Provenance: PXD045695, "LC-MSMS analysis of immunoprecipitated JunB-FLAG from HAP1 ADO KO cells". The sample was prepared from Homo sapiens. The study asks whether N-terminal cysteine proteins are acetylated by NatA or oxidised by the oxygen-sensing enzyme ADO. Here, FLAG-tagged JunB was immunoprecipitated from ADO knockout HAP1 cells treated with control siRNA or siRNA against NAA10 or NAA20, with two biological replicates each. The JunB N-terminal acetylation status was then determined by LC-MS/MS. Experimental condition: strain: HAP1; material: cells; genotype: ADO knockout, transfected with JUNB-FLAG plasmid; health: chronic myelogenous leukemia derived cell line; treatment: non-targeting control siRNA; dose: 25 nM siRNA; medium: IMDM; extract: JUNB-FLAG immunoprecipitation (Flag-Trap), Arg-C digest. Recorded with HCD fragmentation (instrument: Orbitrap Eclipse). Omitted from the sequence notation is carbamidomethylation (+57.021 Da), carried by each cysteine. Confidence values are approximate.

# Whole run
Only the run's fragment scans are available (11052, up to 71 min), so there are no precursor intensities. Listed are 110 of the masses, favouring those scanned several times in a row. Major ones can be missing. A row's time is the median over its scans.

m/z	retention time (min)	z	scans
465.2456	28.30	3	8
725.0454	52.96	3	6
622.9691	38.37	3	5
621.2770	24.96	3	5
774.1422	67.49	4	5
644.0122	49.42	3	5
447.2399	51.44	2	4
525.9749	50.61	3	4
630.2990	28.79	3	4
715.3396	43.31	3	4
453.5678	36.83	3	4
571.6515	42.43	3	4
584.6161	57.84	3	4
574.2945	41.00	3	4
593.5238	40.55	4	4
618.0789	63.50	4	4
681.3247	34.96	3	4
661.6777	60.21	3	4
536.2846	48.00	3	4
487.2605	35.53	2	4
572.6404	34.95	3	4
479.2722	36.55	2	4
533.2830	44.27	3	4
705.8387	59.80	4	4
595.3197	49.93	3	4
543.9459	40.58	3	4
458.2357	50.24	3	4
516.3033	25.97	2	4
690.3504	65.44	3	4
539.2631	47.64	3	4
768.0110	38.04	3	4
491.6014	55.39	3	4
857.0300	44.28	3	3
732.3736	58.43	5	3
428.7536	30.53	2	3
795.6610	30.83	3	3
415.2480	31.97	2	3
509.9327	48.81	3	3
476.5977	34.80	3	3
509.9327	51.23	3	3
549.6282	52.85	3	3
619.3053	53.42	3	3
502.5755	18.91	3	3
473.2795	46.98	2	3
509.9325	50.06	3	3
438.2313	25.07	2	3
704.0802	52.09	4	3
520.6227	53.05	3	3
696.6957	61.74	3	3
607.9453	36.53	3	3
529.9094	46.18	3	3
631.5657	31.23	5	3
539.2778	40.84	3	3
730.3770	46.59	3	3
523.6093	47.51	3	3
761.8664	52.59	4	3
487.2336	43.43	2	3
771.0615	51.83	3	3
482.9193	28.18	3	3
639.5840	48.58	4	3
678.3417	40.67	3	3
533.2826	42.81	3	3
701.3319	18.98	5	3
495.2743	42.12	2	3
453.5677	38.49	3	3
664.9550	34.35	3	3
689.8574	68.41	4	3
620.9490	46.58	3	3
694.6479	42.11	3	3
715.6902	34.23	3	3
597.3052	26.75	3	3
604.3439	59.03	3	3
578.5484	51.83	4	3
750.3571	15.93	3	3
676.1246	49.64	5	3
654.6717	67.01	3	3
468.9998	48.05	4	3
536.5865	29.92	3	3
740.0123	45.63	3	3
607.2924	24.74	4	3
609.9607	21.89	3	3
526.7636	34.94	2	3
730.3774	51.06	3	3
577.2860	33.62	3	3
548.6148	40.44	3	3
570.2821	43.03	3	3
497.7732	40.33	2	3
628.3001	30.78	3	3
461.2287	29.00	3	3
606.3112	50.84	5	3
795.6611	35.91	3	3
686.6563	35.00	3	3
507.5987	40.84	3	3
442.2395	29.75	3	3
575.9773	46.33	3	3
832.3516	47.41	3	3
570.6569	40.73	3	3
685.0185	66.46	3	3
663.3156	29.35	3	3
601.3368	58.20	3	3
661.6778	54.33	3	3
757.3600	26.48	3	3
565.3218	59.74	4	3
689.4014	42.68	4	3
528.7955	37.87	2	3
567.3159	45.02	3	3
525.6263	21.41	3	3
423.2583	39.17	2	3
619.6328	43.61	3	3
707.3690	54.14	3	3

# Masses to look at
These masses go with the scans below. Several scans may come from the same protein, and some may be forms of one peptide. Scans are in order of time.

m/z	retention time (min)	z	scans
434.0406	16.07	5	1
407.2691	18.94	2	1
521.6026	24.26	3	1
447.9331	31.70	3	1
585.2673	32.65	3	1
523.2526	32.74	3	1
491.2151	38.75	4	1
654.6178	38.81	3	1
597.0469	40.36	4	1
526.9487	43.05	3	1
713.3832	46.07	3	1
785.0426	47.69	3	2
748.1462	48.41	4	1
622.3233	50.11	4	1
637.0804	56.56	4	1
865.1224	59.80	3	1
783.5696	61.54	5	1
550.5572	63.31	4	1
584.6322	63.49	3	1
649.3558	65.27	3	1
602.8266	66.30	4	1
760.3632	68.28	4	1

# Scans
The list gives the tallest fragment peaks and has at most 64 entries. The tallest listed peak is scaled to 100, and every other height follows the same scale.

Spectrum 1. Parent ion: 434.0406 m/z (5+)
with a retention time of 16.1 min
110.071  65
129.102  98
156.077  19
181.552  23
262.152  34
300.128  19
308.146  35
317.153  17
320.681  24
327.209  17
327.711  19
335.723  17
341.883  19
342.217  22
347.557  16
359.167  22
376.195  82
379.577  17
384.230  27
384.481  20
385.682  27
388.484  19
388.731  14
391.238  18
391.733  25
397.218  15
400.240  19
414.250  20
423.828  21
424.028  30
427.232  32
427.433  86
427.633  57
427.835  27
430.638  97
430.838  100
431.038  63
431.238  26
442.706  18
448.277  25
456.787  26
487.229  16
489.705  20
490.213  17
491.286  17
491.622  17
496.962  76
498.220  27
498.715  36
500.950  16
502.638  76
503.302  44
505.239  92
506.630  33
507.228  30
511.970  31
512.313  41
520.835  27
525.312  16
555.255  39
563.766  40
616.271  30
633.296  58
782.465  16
Rank 1: no peptide assigned

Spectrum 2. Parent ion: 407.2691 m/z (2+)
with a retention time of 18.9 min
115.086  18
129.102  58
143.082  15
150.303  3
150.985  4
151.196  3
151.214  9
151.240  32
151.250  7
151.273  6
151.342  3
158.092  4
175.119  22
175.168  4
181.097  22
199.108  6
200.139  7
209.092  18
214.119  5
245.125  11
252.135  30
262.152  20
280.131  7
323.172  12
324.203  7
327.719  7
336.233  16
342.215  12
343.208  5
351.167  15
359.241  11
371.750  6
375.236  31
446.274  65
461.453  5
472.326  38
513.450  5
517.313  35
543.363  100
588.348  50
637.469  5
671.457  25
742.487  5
Rank 1: AAKALLAR
Assignment confidence: 99%
Peak assignments: 115.086 is a2 | 143.082 is b2 | 158.092 is y1-NH3 | 175.119 is y1 | 324.203 is b4-H2O | 327.719 is y6-NH3²⁺ | 336.233 is y6²⁺ | 342.215 is b4 | 359.241 is y3 | 371.750 is y7²⁺ | 472.326 is y4 | 543.363 is y5 | 671.457 is y6 | 742.487 is y7

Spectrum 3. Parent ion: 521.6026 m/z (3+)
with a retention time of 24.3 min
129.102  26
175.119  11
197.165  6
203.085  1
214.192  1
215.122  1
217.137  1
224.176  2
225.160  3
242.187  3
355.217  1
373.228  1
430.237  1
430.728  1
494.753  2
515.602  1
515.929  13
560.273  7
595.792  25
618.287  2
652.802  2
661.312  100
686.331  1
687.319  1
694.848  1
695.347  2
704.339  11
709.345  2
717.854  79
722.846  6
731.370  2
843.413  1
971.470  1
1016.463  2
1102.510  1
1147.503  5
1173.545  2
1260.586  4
Rank 1: KLMAMQRPGPYDR
Assignment confidence: 99%
Peak assignments: 175.119 is y1 | 203.085 is internal MA | 214.192 is a2 | 224.176 is b2-H2O | 225.160 is b2-NH3 | 242.187 is b2 | 355.217 is b3-H2O | 373.228 is b3 | 430.237 is b7²⁺ | 430.728 is y7²⁺ | 494.753 is y8²⁺ | 515.602 is prec-H2O³⁺ | 515.929 is prec-NH3³⁺ | 560.273 is y9²⁺ | 595.792 is y10²⁺ | 652.802 is y11-NH3²⁺ | 661.312 is y11²⁺ | 687.319 is y6-NH3 | 694.848 is b12²⁺ | 695.347 is b12²⁺ isotope | 704.339 is y6 | 709.345 is y12-NH3²⁺ | 717.854 is y12²⁺ | 843.413 is y7-NH3 | 971.470 is y8-NH3 | 1102.510 is y9-NH3 | 1173.545 is y10-NH3

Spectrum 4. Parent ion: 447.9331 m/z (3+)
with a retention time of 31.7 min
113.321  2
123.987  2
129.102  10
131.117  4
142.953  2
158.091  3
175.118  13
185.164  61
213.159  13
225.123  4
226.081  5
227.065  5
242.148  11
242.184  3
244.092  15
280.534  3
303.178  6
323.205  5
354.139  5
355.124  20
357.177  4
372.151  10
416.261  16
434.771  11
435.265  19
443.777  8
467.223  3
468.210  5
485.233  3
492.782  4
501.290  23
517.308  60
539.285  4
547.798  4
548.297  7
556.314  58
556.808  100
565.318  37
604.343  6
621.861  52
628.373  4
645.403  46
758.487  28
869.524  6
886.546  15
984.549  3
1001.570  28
Rank 1: VLQDQLKTLQR
Assignment confidence: 99%
Peak assignments: 158.091 is y1-NH3 | 175.118 is y1 | 185.164 is a2 | 213.159 is b2 | 242.148 is internal LQ | 242.184 is internal LK | 244.092 is internal QD | 303.178 is y2 | 323.205 is y5²⁺ | 357.177 is internal LQD | 372.151 is internal QDQ | 416.261 is y3 | 434.771 is y7-H2O²⁺ | 435.265 is y7-NH3²⁺ | 443.777 is y7²⁺ | 485.233 is internal LQDQ | 501.290 is y8²⁺ | 517.308 is y4 | 556.314 is y9-H2O²⁺ | 556.808 is y9-NH3²⁺ | 565.318 is y9²⁺ | 621.861 is y10²⁺ | 628.373 is y5-NH3 | 645.403 is y5 | 758.487 is y6 | 869.524 is y7-NH3 | 886.546 is y7 | 984.549 is y8-NH3 | 1001.570 is y8

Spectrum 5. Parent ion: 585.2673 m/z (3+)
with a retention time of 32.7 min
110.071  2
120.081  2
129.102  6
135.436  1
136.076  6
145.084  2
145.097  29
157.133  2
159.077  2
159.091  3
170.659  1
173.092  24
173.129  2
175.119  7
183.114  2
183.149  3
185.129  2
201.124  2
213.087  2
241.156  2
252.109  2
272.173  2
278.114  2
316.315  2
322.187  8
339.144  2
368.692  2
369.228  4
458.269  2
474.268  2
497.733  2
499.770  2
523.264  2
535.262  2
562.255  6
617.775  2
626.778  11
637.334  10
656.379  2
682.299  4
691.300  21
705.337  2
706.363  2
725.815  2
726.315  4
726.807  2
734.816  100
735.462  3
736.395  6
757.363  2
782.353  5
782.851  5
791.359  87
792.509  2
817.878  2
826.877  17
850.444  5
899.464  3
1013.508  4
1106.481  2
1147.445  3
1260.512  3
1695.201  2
Rank 1: TALSEEEEEEREFR
Assignment confidence: 99%
Peak assignments: 120.081 is immonium F | 145.097 is a2 | 157.133 is internal AL-CO | 173.092 is b2 | 173.129 is internal LS-CO | 175.119 is y1 | 183.114 is internal LS-H2O | 185.129 is internal AL | 201.124 is internal LS | 322.187 is y2 | 368.692 is y5²⁺ | 497.733 is y7²⁺ | 562.255 is y8²⁺ | 617.775 is y9-H2O²⁺ | 626.778 is y9²⁺ | 682.299 is y10-H2O²⁺ | 691.300 is y10²⁺ | 725.815 is y11-H2O²⁺ | 726.315 is y11-H2O²⁺ isotope | 734.816 is y11²⁺ | 782.353 is y12-H2O²⁺ | 782.851 is y12-NH3²⁺ | 791.359 is y12²⁺ | 817.878 is y13-H2O²⁺ | 826.877 is y13²⁺ | 1106.481 is y8-NH3

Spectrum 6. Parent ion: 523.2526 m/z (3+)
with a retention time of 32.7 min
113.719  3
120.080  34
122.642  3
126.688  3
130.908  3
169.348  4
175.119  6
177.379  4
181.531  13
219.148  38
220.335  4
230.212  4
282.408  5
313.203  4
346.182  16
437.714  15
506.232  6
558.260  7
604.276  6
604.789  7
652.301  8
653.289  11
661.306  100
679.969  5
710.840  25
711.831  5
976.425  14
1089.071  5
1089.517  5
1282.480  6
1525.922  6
Rank 1: FVNCVRFSPDGNR
Assignment confidence: 99%
Peak assignments: 120.080 is immonium F | 175.119 is y1 | 219.148 is a2 | 346.182 is y3 | 558.260 is y5 | 652.301 is y11-H2O²⁺ | 661.306 is y11²⁺ | 710.840 is y12²⁺ | 1089.517 is b9-H2O

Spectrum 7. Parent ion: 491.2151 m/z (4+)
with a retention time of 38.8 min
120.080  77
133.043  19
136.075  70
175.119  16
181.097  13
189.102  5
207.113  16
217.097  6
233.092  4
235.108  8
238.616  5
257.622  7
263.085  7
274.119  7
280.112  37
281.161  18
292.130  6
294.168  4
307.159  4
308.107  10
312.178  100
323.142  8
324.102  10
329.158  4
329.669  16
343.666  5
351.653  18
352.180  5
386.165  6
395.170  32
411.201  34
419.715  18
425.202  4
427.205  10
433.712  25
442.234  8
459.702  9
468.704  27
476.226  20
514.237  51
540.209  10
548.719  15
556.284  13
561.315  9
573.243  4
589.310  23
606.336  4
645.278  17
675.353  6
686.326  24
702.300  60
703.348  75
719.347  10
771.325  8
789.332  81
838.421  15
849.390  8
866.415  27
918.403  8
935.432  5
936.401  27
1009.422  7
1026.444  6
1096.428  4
Rank 1: FGRDLNYCFSGMSDHR
Assignment confidence: 99%
Peak assignments: 120.080 is immonium F | 133.043 is immonium C(cam) | 136.075 is immonium Y | 175.119 is y1 | 207.113 is internal FS-CO | 217.097 is internal FS-H2O | 235.108 is internal FS | 238.616 is b4²⁺ | 257.622 is y4²⁺ | 274.119 is internal FSG-H2O | 280.112 is internal CF-CO | 292.130 is internal FSG | 294.168 is y2-H2O | 308.107 is internal CF | 312.178 is y2 | 323.142 is y5²⁺ | 324.102 is internal YC | 329.158 is internal GRD | 343.666 is b6-NH3²⁺ | 351.653 is y6²⁺ | 352.180 is b6²⁺ | 386.165 is y7-H2O²⁺ | 395.170 is y7²⁺ | 425.202 is b7-NH3²⁺ | 427.205 is y3 | 433.712 is b7²⁺ | 459.702 is y8-H2O²⁺ | 468.704 is y8²⁺ | 476.226 is b4 | 514.237 is y4 | 540.209 is y9-NH3²⁺ | 548.719 is y9²⁺ | 561.315 is a5 | 589.310 is b5 | 645.278 is y5 | 686.326 is b6-NH3 | 702.300 is y6 | 703.348 is b6 | 771.325 is y7-H2O | 789.332 is y7 | 838.421 is a7 | 849.390 is b7-NH3 | 866.415 is b7 | 936.401 is y8 | 1009.422 is b8-NH3 | 1026.444 is b8 | 1096.428 is y9

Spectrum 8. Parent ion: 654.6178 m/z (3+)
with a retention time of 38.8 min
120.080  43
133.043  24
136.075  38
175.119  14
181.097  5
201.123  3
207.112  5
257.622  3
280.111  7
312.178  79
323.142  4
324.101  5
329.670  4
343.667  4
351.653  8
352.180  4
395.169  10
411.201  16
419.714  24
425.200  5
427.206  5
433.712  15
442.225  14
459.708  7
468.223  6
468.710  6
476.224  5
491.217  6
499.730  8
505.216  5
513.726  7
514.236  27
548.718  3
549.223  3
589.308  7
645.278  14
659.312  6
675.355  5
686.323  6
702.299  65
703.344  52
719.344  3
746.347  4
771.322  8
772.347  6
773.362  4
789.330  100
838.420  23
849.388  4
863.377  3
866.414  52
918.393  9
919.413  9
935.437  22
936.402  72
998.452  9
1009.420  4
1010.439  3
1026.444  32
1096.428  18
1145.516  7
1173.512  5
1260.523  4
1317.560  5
Same neutral mass as scan 7, in a different charge state and at about the same time. The peaks in common include scan 7's y5²⁺, y6, y6²⁺, y7, y7²⁺, y8, y9 and y9²⁺.
Rank 1: FGRDLNYCFSGMSDHR
Assignment confidence: 99%
Peak assignments: 120.080 is immonium F | 133.043 is immonium C(cam) | 136.075 is immonium Y | 175.119 is y1 | 257.622 is y4²⁺ | 312.178 is y2 | 323.142 is y5²⁺ | 324.101 is internal YC | 343.667 is b6-NH3²⁺ | 351.653 is y6²⁺ | 352.180 is b6²⁺ | 395.169 is y7²⁺ | 425.200 is b7-NH3²⁺ | 427.206 is y3 | 433.712 is b7²⁺ | 476.224 is b4 | 505.216 is b8-NH3²⁺ | 513.726 is b8²⁺ | 514.236 is y4 | 548.718 is y9²⁺ | 549.223 is y9²⁺ isotope | 589.308 is b5 | 645.278 is y5 | 686.323 is b6-NH3 | 702.299 is y6 | 771.322 is y7-H2O | 789.330 is y7 | 838.420 is a7 | 849.388 is b7-NH3 | 866.414 is b7 | 918.393 is y8-H2O | 936.402 is y8 | 998.452 is a8 | 1009.420 is b8-NH3 | 1026.444 is b8 | 1096.428 is y9 | 1145.516 is a9 | 1173.512 is b9 | 1317.560 is b11

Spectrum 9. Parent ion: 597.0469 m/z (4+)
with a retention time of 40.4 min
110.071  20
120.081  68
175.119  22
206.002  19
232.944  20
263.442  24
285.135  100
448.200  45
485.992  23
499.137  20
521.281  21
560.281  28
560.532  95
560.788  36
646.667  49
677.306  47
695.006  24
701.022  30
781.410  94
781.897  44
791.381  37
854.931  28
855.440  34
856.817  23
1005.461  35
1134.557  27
Rank 1: FHYGTAFGGSKVKDVCEDLVR
Assignment confidence: 90%
Peak assignments: 110.071 is immonium H | 120.081 is immonium F | 175.119 is y1 | 285.135 is b2 | 448.200 is b3 | 521.281 is y14³⁺ | 560.281 is y20⁴⁺ | 646.667 is y18³⁺ | 677.306 is b6 | 701.022 is y19³⁺ | 781.410 is y14²⁺ | 791.381 is y6 | 854.931 is y15²⁺ | 855.440 is y15²⁺ isotope | 1005.461 is y8

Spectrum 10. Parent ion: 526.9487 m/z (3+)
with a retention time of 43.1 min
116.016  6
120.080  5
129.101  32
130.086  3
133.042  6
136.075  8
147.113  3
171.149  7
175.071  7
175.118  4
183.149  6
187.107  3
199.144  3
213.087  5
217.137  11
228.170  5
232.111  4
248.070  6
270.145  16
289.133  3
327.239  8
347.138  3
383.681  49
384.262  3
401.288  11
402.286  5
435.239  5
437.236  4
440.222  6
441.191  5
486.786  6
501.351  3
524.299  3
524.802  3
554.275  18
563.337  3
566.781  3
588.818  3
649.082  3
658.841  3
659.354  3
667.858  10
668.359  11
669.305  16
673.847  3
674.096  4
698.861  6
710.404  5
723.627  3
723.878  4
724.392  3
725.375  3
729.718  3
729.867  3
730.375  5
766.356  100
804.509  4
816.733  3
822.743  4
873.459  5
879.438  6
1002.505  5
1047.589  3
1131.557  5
Rank 1: MLGTEGGEGFVVKVR
Assignment confidence: 90%
Peak assignments: 120.080 is immonium F | 175.118 is y1 | 217.137 is a2 | 402.286 is y3 | 486.786 is y9-H2O²⁺ | 501.351 is y4 | 524.299 is y10²⁺ | 524.802 is y10²⁺ isotope | 588.818 is y11²⁺ | 658.841 is y13-H2O²⁺ | 659.354 is y13-NH3²⁺ | 667.858 is y13²⁺ | 668.359 is y13²⁺ isotope | 724.392 is y14²⁺ | 804.509 is y7 | 1047.589 is y10

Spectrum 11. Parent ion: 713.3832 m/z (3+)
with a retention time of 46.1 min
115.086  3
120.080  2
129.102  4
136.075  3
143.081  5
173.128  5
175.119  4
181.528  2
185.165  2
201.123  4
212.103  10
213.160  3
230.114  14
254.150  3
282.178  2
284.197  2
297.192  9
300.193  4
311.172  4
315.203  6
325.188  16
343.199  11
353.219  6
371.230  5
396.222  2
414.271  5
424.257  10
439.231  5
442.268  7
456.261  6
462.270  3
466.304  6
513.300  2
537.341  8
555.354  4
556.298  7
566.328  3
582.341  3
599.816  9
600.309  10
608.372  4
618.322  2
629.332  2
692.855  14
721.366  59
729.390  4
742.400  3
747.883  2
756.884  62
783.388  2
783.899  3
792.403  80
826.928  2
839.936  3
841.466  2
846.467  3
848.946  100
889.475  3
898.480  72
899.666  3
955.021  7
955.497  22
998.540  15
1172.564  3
Rank 1: AASIVLAAGWSRPETATPPSR
Assignment confidence: 99%
Peak assignments: 115.086 is a2 | 143.081 is b2 | 173.128 is internal SI-CO | 175.119 is y1 | 185.165 is internal IV-CO | 201.123 is internal SI | 212.103 is b3-H2O | 213.160 is internal IV | 230.114 is b3 | 284.197 is internal VLA | 300.193 is internal SIV | 315.203 is a4 | 325.188 is b4-H2O | 343.199 is b4 | 371.230 is internal ASIV | 414.271 is a5 | 424.257 is b5-H2O | 439.231 is y4-NH3 | 442.268 is b5 | 456.261 is y4 | 537.341 is b6-H2O | 555.354 is b6 | 556.298 is y10²⁺ | 599.816 is y11²⁺ | 692.855 is y12²⁺ | 721.366 is y13²⁺ | 729.390 is y7 | 747.883 is y14-H2O²⁺ | 756.884 is y14²⁺ | 792.403 is y15²⁺ | 839.936 is y16-H2O²⁺ | 848.946 is y16²⁺ | 889.475 is y17-H2O²⁺ | 898.480 is y17²⁺ | 955.021 is y18²⁺ | 955.497 is y9 | 998.540 is y19²⁺

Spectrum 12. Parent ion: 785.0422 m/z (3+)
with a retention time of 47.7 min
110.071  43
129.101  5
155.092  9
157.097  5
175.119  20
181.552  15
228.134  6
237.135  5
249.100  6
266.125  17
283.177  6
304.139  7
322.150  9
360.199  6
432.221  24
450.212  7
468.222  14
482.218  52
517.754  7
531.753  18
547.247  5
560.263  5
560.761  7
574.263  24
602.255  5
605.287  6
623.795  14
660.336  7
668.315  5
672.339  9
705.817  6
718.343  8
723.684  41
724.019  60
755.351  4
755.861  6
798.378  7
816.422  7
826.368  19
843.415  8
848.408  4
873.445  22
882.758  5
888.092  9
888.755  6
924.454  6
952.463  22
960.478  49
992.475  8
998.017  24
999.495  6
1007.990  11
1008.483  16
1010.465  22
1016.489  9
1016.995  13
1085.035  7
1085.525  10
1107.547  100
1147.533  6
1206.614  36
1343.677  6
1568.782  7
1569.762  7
Rank 1: SPHQGFMPGAHVFSGGVLDAADR
Assignment confidence: 99%
Peak assignments: 110.071 is immonium H | 157.097 is a2 | 175.119 is y1 | 237.135 is internal HV | 266.125 is internal HQ | 304.139 is b3-H2O | 322.150 is b3 | 432.221 is y4 | 450.212 is b4 | 547.247 is y5 | 574.263 is b11²⁺ | 623.795 is b12²⁺ | 660.336 is y6 | 672.339 is y13²⁺ | 723.684 is y21³⁺ | 724.019 is y21³⁺ isotope | 816.422 is y8 | 873.445 is y9 | 952.463 is y19²⁺ | 960.478 is y10 | 1007.990 is y20-NH3²⁺ | 1010.465 is b10 | 1016.489 is y20²⁺ | 1016.995 is y20²⁺ isotope | 1085.035 is y21²⁺ | 1107.547 is y11 | 1147.533 is b11 | 1206.614 is y12 | 1343.677 is y13 | 1568.782 is y16

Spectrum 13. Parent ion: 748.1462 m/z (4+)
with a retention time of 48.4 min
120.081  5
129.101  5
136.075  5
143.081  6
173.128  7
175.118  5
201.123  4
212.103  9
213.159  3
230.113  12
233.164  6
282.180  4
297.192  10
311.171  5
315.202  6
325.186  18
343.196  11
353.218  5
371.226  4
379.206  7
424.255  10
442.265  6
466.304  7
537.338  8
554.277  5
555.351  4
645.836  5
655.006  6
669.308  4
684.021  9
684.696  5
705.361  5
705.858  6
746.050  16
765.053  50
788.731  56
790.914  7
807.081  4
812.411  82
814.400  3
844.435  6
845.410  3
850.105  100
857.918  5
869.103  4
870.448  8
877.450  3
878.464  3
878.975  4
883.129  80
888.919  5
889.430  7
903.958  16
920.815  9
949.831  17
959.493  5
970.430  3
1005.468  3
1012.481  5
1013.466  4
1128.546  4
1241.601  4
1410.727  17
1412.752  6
Compared with scan 11, this peptide measures about 851.43 Da heavier. Recurring here: that scan's b2, b3, b4, b5, b6 and y1.
Rank 1: AASIVLAAGWSRPETATPPSRPPPAEGFR
Assignment confidence: 99%
Peak assignments: 120.081 is immonium F | 143.081 is b2 | 173.128 is internal SI-CO | 175.118 is y1 | 201.123 is internal SI | 212.103 is b3-H2O | 213.159 is internal IV | 230.113 is b3 | 315.202 is a4 | 325.186 is b4-H2O | 343.196 is b4 | 371.226 is internal ASIV | 379.206 is y3 | 424.255 is b5-H2O | 442.265 is b5 | 537.338 is b6-H2O | 555.351 is b6 | 645.836 is y12-NH3²⁺ | 655.006 is y18³⁺ | 684.021 is y19³⁺ | 746.050 is y20³⁺ | 765.053 is y21³⁺ | 788.731 is y22³⁺ | 790.914 is y15²⁺ | 812.411 is y23³⁺ | 850.105 is y24³⁺ | 870.448 is y8 | 883.129 is y25³⁺ | 903.958 is y17²⁺ | 920.815 is y26³⁺ | 949.831 is y27³⁺

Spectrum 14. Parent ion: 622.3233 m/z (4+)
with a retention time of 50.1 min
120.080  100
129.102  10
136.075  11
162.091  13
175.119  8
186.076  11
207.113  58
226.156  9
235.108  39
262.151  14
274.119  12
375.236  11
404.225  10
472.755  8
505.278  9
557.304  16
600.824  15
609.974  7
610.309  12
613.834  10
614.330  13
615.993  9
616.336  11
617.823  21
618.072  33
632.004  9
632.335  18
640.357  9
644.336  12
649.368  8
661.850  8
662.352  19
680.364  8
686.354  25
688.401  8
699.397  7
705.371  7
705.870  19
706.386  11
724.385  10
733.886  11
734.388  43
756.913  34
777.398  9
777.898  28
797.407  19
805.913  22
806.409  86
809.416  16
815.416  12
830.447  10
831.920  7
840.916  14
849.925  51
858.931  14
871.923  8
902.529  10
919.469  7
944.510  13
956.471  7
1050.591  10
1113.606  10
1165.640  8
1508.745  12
Rank 1: QSTLYSFFPKSPALSDANKASAR
Assignment confidence: 90%
Peak assignments: 120.080 is immonium F | 136.075 is immonium Y | 175.119 is y1 | 404.225 is y4 | 600.824 is y12²⁺ | 617.823 is prec-H2O⁴⁺ | 618.072 is prec-NH3⁴⁺ | 632.004 is y18³⁺ | 632.335 is y18³⁺ isotope | 644.336 is y13²⁺ | 686.354 is y19³⁺ | 699.397 is y7-H2O | 756.913 is y15²⁺ | 815.416 is y8-NH3 | 830.447 is y16²⁺ | 919.469 is y9

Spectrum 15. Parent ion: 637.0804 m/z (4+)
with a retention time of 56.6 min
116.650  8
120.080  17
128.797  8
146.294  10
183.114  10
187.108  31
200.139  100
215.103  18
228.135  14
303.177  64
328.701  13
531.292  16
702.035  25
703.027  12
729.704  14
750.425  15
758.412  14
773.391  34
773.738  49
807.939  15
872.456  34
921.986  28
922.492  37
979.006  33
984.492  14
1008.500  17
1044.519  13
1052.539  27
Rank 1: NIDVFNVEDQKRDTINLLDQR
Assignment confidence: 99%
Peak assignments: 120.080 is immonium F | 187.108 is internal DV-CO | 200.139 is a2 | 215.103 is internal DV | 228.135 is b2 | 303.177 is y2 | 531.292 is y4 | 702.035 is y17³⁺ | 750.425 is y12²⁺ | 758.412 is y6 | 773.391 is y19³⁺ | 807.939 is y13²⁺ | 872.456 is y14²⁺ | 921.986 is y15²⁺ | 922.492 is y15²⁺ isotope | 979.006 is y16²⁺ | 1052.539 is y17²⁺

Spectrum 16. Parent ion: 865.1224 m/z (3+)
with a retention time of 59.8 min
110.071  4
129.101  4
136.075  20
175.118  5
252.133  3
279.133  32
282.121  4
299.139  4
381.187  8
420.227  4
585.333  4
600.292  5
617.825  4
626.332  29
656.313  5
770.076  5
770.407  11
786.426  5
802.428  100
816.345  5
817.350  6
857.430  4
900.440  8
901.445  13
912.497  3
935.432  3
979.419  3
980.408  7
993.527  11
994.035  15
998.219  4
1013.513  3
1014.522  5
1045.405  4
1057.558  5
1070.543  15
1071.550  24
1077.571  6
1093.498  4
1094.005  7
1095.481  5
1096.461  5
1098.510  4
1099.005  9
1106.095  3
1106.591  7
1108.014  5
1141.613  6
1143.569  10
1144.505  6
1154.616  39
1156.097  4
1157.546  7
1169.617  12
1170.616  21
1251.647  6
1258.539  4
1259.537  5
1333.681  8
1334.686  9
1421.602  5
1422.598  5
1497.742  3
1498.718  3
Rank 1: TSPPGPAPGPGLALEPPPGLASWRDR
Assignment confidence: 90%
Peak assignments: 175.118 is y1 | 617.825 is y11-NH3²⁺ | 626.332 is y11²⁺ | 770.076 is y23³⁺ | 770.407 is y23³⁺ isotope | 802.428 is y24³⁺ | 993.527 is y19²⁺ | 994.035 is y19²⁺ isotope | 1057.558 is y9 | 1077.571 is y21²⁺ | 1106.095 is y22²⁺ | 1106.591 is y22²⁺ isotope | 1154.616 is y10 | 1251.647 is y11

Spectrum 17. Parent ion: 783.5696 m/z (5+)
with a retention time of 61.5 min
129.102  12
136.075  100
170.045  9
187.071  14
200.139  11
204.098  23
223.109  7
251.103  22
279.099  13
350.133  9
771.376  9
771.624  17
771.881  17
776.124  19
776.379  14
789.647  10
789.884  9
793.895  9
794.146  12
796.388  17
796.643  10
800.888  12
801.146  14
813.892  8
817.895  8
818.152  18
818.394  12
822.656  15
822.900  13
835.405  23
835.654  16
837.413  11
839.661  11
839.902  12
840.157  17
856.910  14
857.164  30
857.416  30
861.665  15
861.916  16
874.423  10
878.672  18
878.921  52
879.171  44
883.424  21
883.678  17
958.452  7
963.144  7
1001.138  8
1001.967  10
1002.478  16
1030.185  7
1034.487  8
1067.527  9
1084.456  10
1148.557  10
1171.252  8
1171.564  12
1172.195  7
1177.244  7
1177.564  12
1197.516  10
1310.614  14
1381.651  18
Rank 1: DYFGAHTYELLAKPGQFIHTNWTGHGGTVSSSSYNA
Assignment confidence: 60%
Peak assignments: 136.075 is immonium Y | 187.071 is y2-NH3 | 204.098 is y2 | 251.103 is a2 | 279.099 is b2 | 350.133 is y3-NH3 | 1084.456 is b9 | 1197.516 is b10 | 1310.614 is b11 | 1381.651 is b12

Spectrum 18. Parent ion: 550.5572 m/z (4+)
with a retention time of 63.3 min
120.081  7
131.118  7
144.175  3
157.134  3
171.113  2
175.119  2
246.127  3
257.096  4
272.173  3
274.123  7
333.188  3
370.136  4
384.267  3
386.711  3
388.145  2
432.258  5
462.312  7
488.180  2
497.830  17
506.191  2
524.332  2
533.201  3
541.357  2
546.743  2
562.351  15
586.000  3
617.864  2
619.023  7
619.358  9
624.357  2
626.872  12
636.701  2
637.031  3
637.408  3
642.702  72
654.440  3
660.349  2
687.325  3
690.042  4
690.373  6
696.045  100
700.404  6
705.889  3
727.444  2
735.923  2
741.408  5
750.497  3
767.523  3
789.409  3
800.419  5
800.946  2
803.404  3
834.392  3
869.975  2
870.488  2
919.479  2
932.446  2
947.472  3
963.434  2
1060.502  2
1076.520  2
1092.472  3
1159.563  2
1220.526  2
Rank 1: ICAVREAFEEAGVLLLRPR
Assignment confidence: 99%
Peak assignments: 120.081 is immonium F | 171.113 is internal AV | 175.119 is y1 | 246.127 is a2 | 272.173 is y2 | 274.123 is b2 | 384.267 is y6²⁺ | 462.312 is y8²⁺ | 497.830 is y9²⁺ | 524.332 is y4-NH3 | 541.357 is y4 | 562.351 is y10²⁺ | 586.000 is y15³⁺ | 617.864 is y11-H2O²⁺ | 619.023 is y16³⁺ | 619.358 is y16³⁺ isotope | 626.872 is y11²⁺ | 642.702 is y17³⁺ | 654.440 is y5 | 696.045 is y18³⁺ | 700.404 is y12²⁺ | 735.923 is y13²⁺ | 750.497 is y6-NH3 | 767.523 is y6 | 919.479 is a8 | 947.472 is b8 | 1076.520 is b9

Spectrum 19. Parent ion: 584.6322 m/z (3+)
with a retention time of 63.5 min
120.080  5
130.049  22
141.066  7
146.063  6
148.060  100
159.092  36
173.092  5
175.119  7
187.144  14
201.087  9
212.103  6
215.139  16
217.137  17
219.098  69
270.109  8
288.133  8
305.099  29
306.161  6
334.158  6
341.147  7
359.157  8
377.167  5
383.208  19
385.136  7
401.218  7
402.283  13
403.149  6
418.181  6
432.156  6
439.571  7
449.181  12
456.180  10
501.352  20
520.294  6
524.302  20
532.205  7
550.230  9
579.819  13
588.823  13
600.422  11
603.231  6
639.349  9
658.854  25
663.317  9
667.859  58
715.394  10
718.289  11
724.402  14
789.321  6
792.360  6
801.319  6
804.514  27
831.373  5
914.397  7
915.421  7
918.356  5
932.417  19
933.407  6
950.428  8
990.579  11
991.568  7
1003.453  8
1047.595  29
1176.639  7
Against scan 10, this peptide measures about 173.05 Da heavier. The peaks in common include that scan's y3, y4, y7, y10, y10²⁺, y11²⁺, y13²⁺ and y14²⁺.
Rank 1: [+42.0106]-MMLGTEGGEGFVVKVR
Assignment confidence: 99%
Peak assignments: 120.080 is immonium F | 146.063 is a1 | 175.119 is y1 | 305.099 is b2 | 402.283 is y3 | 418.181 is b3 | 501.352 is y4 | 524.302 is y10²⁺ | 579.819 is y11-H2O²⁺ | 588.823 is y11²⁺ | 600.422 is y5 | 639.349 is y12²⁺ | 658.854 is y13-H2O²⁺ | 667.859 is y13²⁺ | 715.394 is y14-H2O²⁺ | 724.402 is y14²⁺ | 801.319 is b8-H2O | 804.514 is y7 | 990.579 is y9 | 1047.595 is y10 | 1176.639 is y11

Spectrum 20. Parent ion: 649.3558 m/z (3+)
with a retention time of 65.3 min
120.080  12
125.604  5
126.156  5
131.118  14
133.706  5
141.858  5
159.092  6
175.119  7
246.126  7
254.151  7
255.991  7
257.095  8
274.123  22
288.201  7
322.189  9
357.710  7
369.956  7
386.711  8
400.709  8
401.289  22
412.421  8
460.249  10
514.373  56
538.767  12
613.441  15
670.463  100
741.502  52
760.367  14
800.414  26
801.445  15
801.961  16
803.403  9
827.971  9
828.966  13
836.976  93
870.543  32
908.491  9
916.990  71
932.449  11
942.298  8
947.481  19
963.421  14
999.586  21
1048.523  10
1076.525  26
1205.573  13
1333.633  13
Against scan 18, the neutral mass is about 253.15 Da lighter. The peaks in common include that scan's b2, b8, b9 and y1. Moved by the same mass: that scan's y4 to 288.201 (y2 here), y5 to 401.289 (y3 here), y6 to 514.373 (y4 here).
Rank 1: ICAVREAFEEAGVLLLR
Assignment confidence: 99%
Peak assignments: 120.080 is immonium F | 175.119 is y1 | 246.126 is a2 | 274.123 is b2 | 288.201 is y2 | 400.709 is b7²⁺ | 401.289 is y3 | 514.373 is y4 | 538.767 is b9²⁺ | 613.441 is y5 | 670.463 is y6 | 741.502 is y7 | 800.414 is b7 | 827.971 is y15-H2O²⁺ | 836.976 is y15²⁺ | 870.543 is y8 | 916.990 is y16²⁺ | 947.481 is b8 | 999.586 is y9 | 1048.523 is a9 | 1076.525 is b9 | 1205.573 is b10 | 1333.633 is b12

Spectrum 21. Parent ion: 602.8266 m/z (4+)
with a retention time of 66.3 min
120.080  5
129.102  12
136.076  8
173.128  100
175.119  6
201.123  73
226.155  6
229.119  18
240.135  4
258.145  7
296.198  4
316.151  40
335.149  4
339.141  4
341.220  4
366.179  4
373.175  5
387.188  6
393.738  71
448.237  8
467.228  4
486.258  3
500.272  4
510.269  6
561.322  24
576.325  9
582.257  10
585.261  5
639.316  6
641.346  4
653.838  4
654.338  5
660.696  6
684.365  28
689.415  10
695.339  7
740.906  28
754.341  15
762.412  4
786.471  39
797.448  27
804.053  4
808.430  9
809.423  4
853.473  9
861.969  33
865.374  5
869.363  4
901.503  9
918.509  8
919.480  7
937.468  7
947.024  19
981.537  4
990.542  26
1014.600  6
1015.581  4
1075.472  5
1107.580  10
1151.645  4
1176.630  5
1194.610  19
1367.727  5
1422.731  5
Rank 1: SLDLSGLELLSEHLDPKLLCR
Assignment confidence: 99%
Peak assignments: 173.128 is a2 | 175.119 is y1 | 201.123 is b2 | 226.155 is internal PK | 229.119 is internal LD | 240.135 is internal LSG-H2O | 258.145 is internal LSG | 316.151 is b3 | 335.149 is y2 | 366.179 is internal HLD | 373.175 is internal DLSG | 387.188 is internal SGLE | 393.738 is y6²⁺ | 448.237 is y3 | 467.228 is internal LSEH | 561.322 is y4 | 576.325 is y9²⁺ | 660.696 is y17³⁺ | 684.365 is y11²⁺ | 689.415 is y5 | 740.906 is y12²⁺ | 786.471 is y6 | 797.448 is y13²⁺ | 861.969 is y14²⁺ | 901.503 is y7 | 918.509 is y15²⁺ | 947.024 is y16²⁺ | 981.537 is y17-H2O²⁺ | 990.542 is y17²⁺ | 1151.645 is y9 | 1367.727 is y11

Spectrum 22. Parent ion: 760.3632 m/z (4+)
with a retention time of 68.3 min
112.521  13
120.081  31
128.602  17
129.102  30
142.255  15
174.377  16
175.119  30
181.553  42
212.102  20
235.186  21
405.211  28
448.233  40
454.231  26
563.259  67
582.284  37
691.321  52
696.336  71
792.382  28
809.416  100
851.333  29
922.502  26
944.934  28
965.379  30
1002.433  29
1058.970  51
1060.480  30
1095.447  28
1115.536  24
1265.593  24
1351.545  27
Rank 1: NPELQNLLLDDFFKSAVENCQDSWR
Assignment confidence: 95%
Peak assignments: 120.081 is immonium F | 175.119 is y1 | 212.102 is b2 | 448.233 is y3 | 454.231 is b4 | 563.259 is y4 | 582.284 is b5 | 691.321 is y5 | 696.336 is b6 | 792.382 is b7-NH3 | 809.416 is b7 | 851.333 is y6 | 922.502 is b8 | 944.934 is y15²⁺ | 965.379 is y7 | 1002.433 is y16²⁺ | 1058.970 is y17²⁺ | 1115.536 is y18²⁺ | 1351.545 is y11

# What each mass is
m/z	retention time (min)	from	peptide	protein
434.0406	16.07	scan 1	unlabelled	-
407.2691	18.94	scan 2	AAKALLAR	GCLM
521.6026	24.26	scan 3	KLMAMQRPGPYDR	HNRNPH1 (or a close relative)
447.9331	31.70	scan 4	VLQDQLKTLQR	GOLM1
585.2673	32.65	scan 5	TALSEEEEEEREFR	MDN1
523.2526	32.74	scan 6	FVNCVRFSPDGNR	WDR1
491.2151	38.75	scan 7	FGRDLNYCFSGMSDHR	HNRNPH1 (or a close relative)
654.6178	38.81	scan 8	FGRDLNYCFSGMSDHR	HNRNPH1 (or a close relative)
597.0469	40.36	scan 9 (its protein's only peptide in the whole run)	FHYGTAFGGSKVKDVCEDLVR	POLR3B (rests on one peptide)
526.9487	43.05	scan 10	MLGTEGGEGFVVKVR	HNRNPH1
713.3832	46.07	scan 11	AASIVLAAGWSRPETATPPSR	NUDT19
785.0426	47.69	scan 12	SPHQGFMPGAHVFSGGVLDAADR	NUDT19
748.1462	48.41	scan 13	AASIVLAAGWSRPETATPPSRPPPAEGFR	NUDT19
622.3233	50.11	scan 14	QSTLYSFFPKSPALSDANKASAR	MSH6
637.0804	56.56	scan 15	NIDVFNVEDQKRDTINLLDQR	GOLM1
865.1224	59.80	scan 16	TSPPGPAPGPGLALEPPPGLASWRDR	NUDT19
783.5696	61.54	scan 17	DYFGAHTYELLAKPGQFIHTNWTGHGGTVSSSSYNA (uncertain)	PGD, if the peptide is right
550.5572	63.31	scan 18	ICAVREAFEEAGVLLLRPR	NUDT19
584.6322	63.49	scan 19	[+42.0106]-MMLGTEGGEGFVVKVR	HNRNPH1
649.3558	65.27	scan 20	ICAVREAFEEAGVLLLR	NUDT19
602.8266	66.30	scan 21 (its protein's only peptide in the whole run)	SLDLSGLELLSEHLDPKLLCR	LRWD1 (rests on one peptide)
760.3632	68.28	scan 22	NPELQNLLLDDFFKSAVENCQDSWR	PGD

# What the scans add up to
- Scans 3, 7, 8, 10 and 19: 4 peptides of Heterogeneous nuclear ribonucleoprotein H (HNRNPH1, P31943). These scans cover residues 1-16, 200-212 and 260-275 of its 449 residues. 2 of the peptides could also come from a close relative.
- Scans 4 and 15: 2 peptides of Golgi membrane protein 1 (GOLM1, Q8NBJ4). These scans cover residues 119-129 and 374-394 of its 401 residues.
- Scans 11, 12, 13, 16, 18 and 20: 6 peptides of Acyl-coenzyme A diphosphatase NUDT19 (NUDT19, A8MXV4). These scans cover residues 15-43, 50-72 and 126-170 of its 375 residues.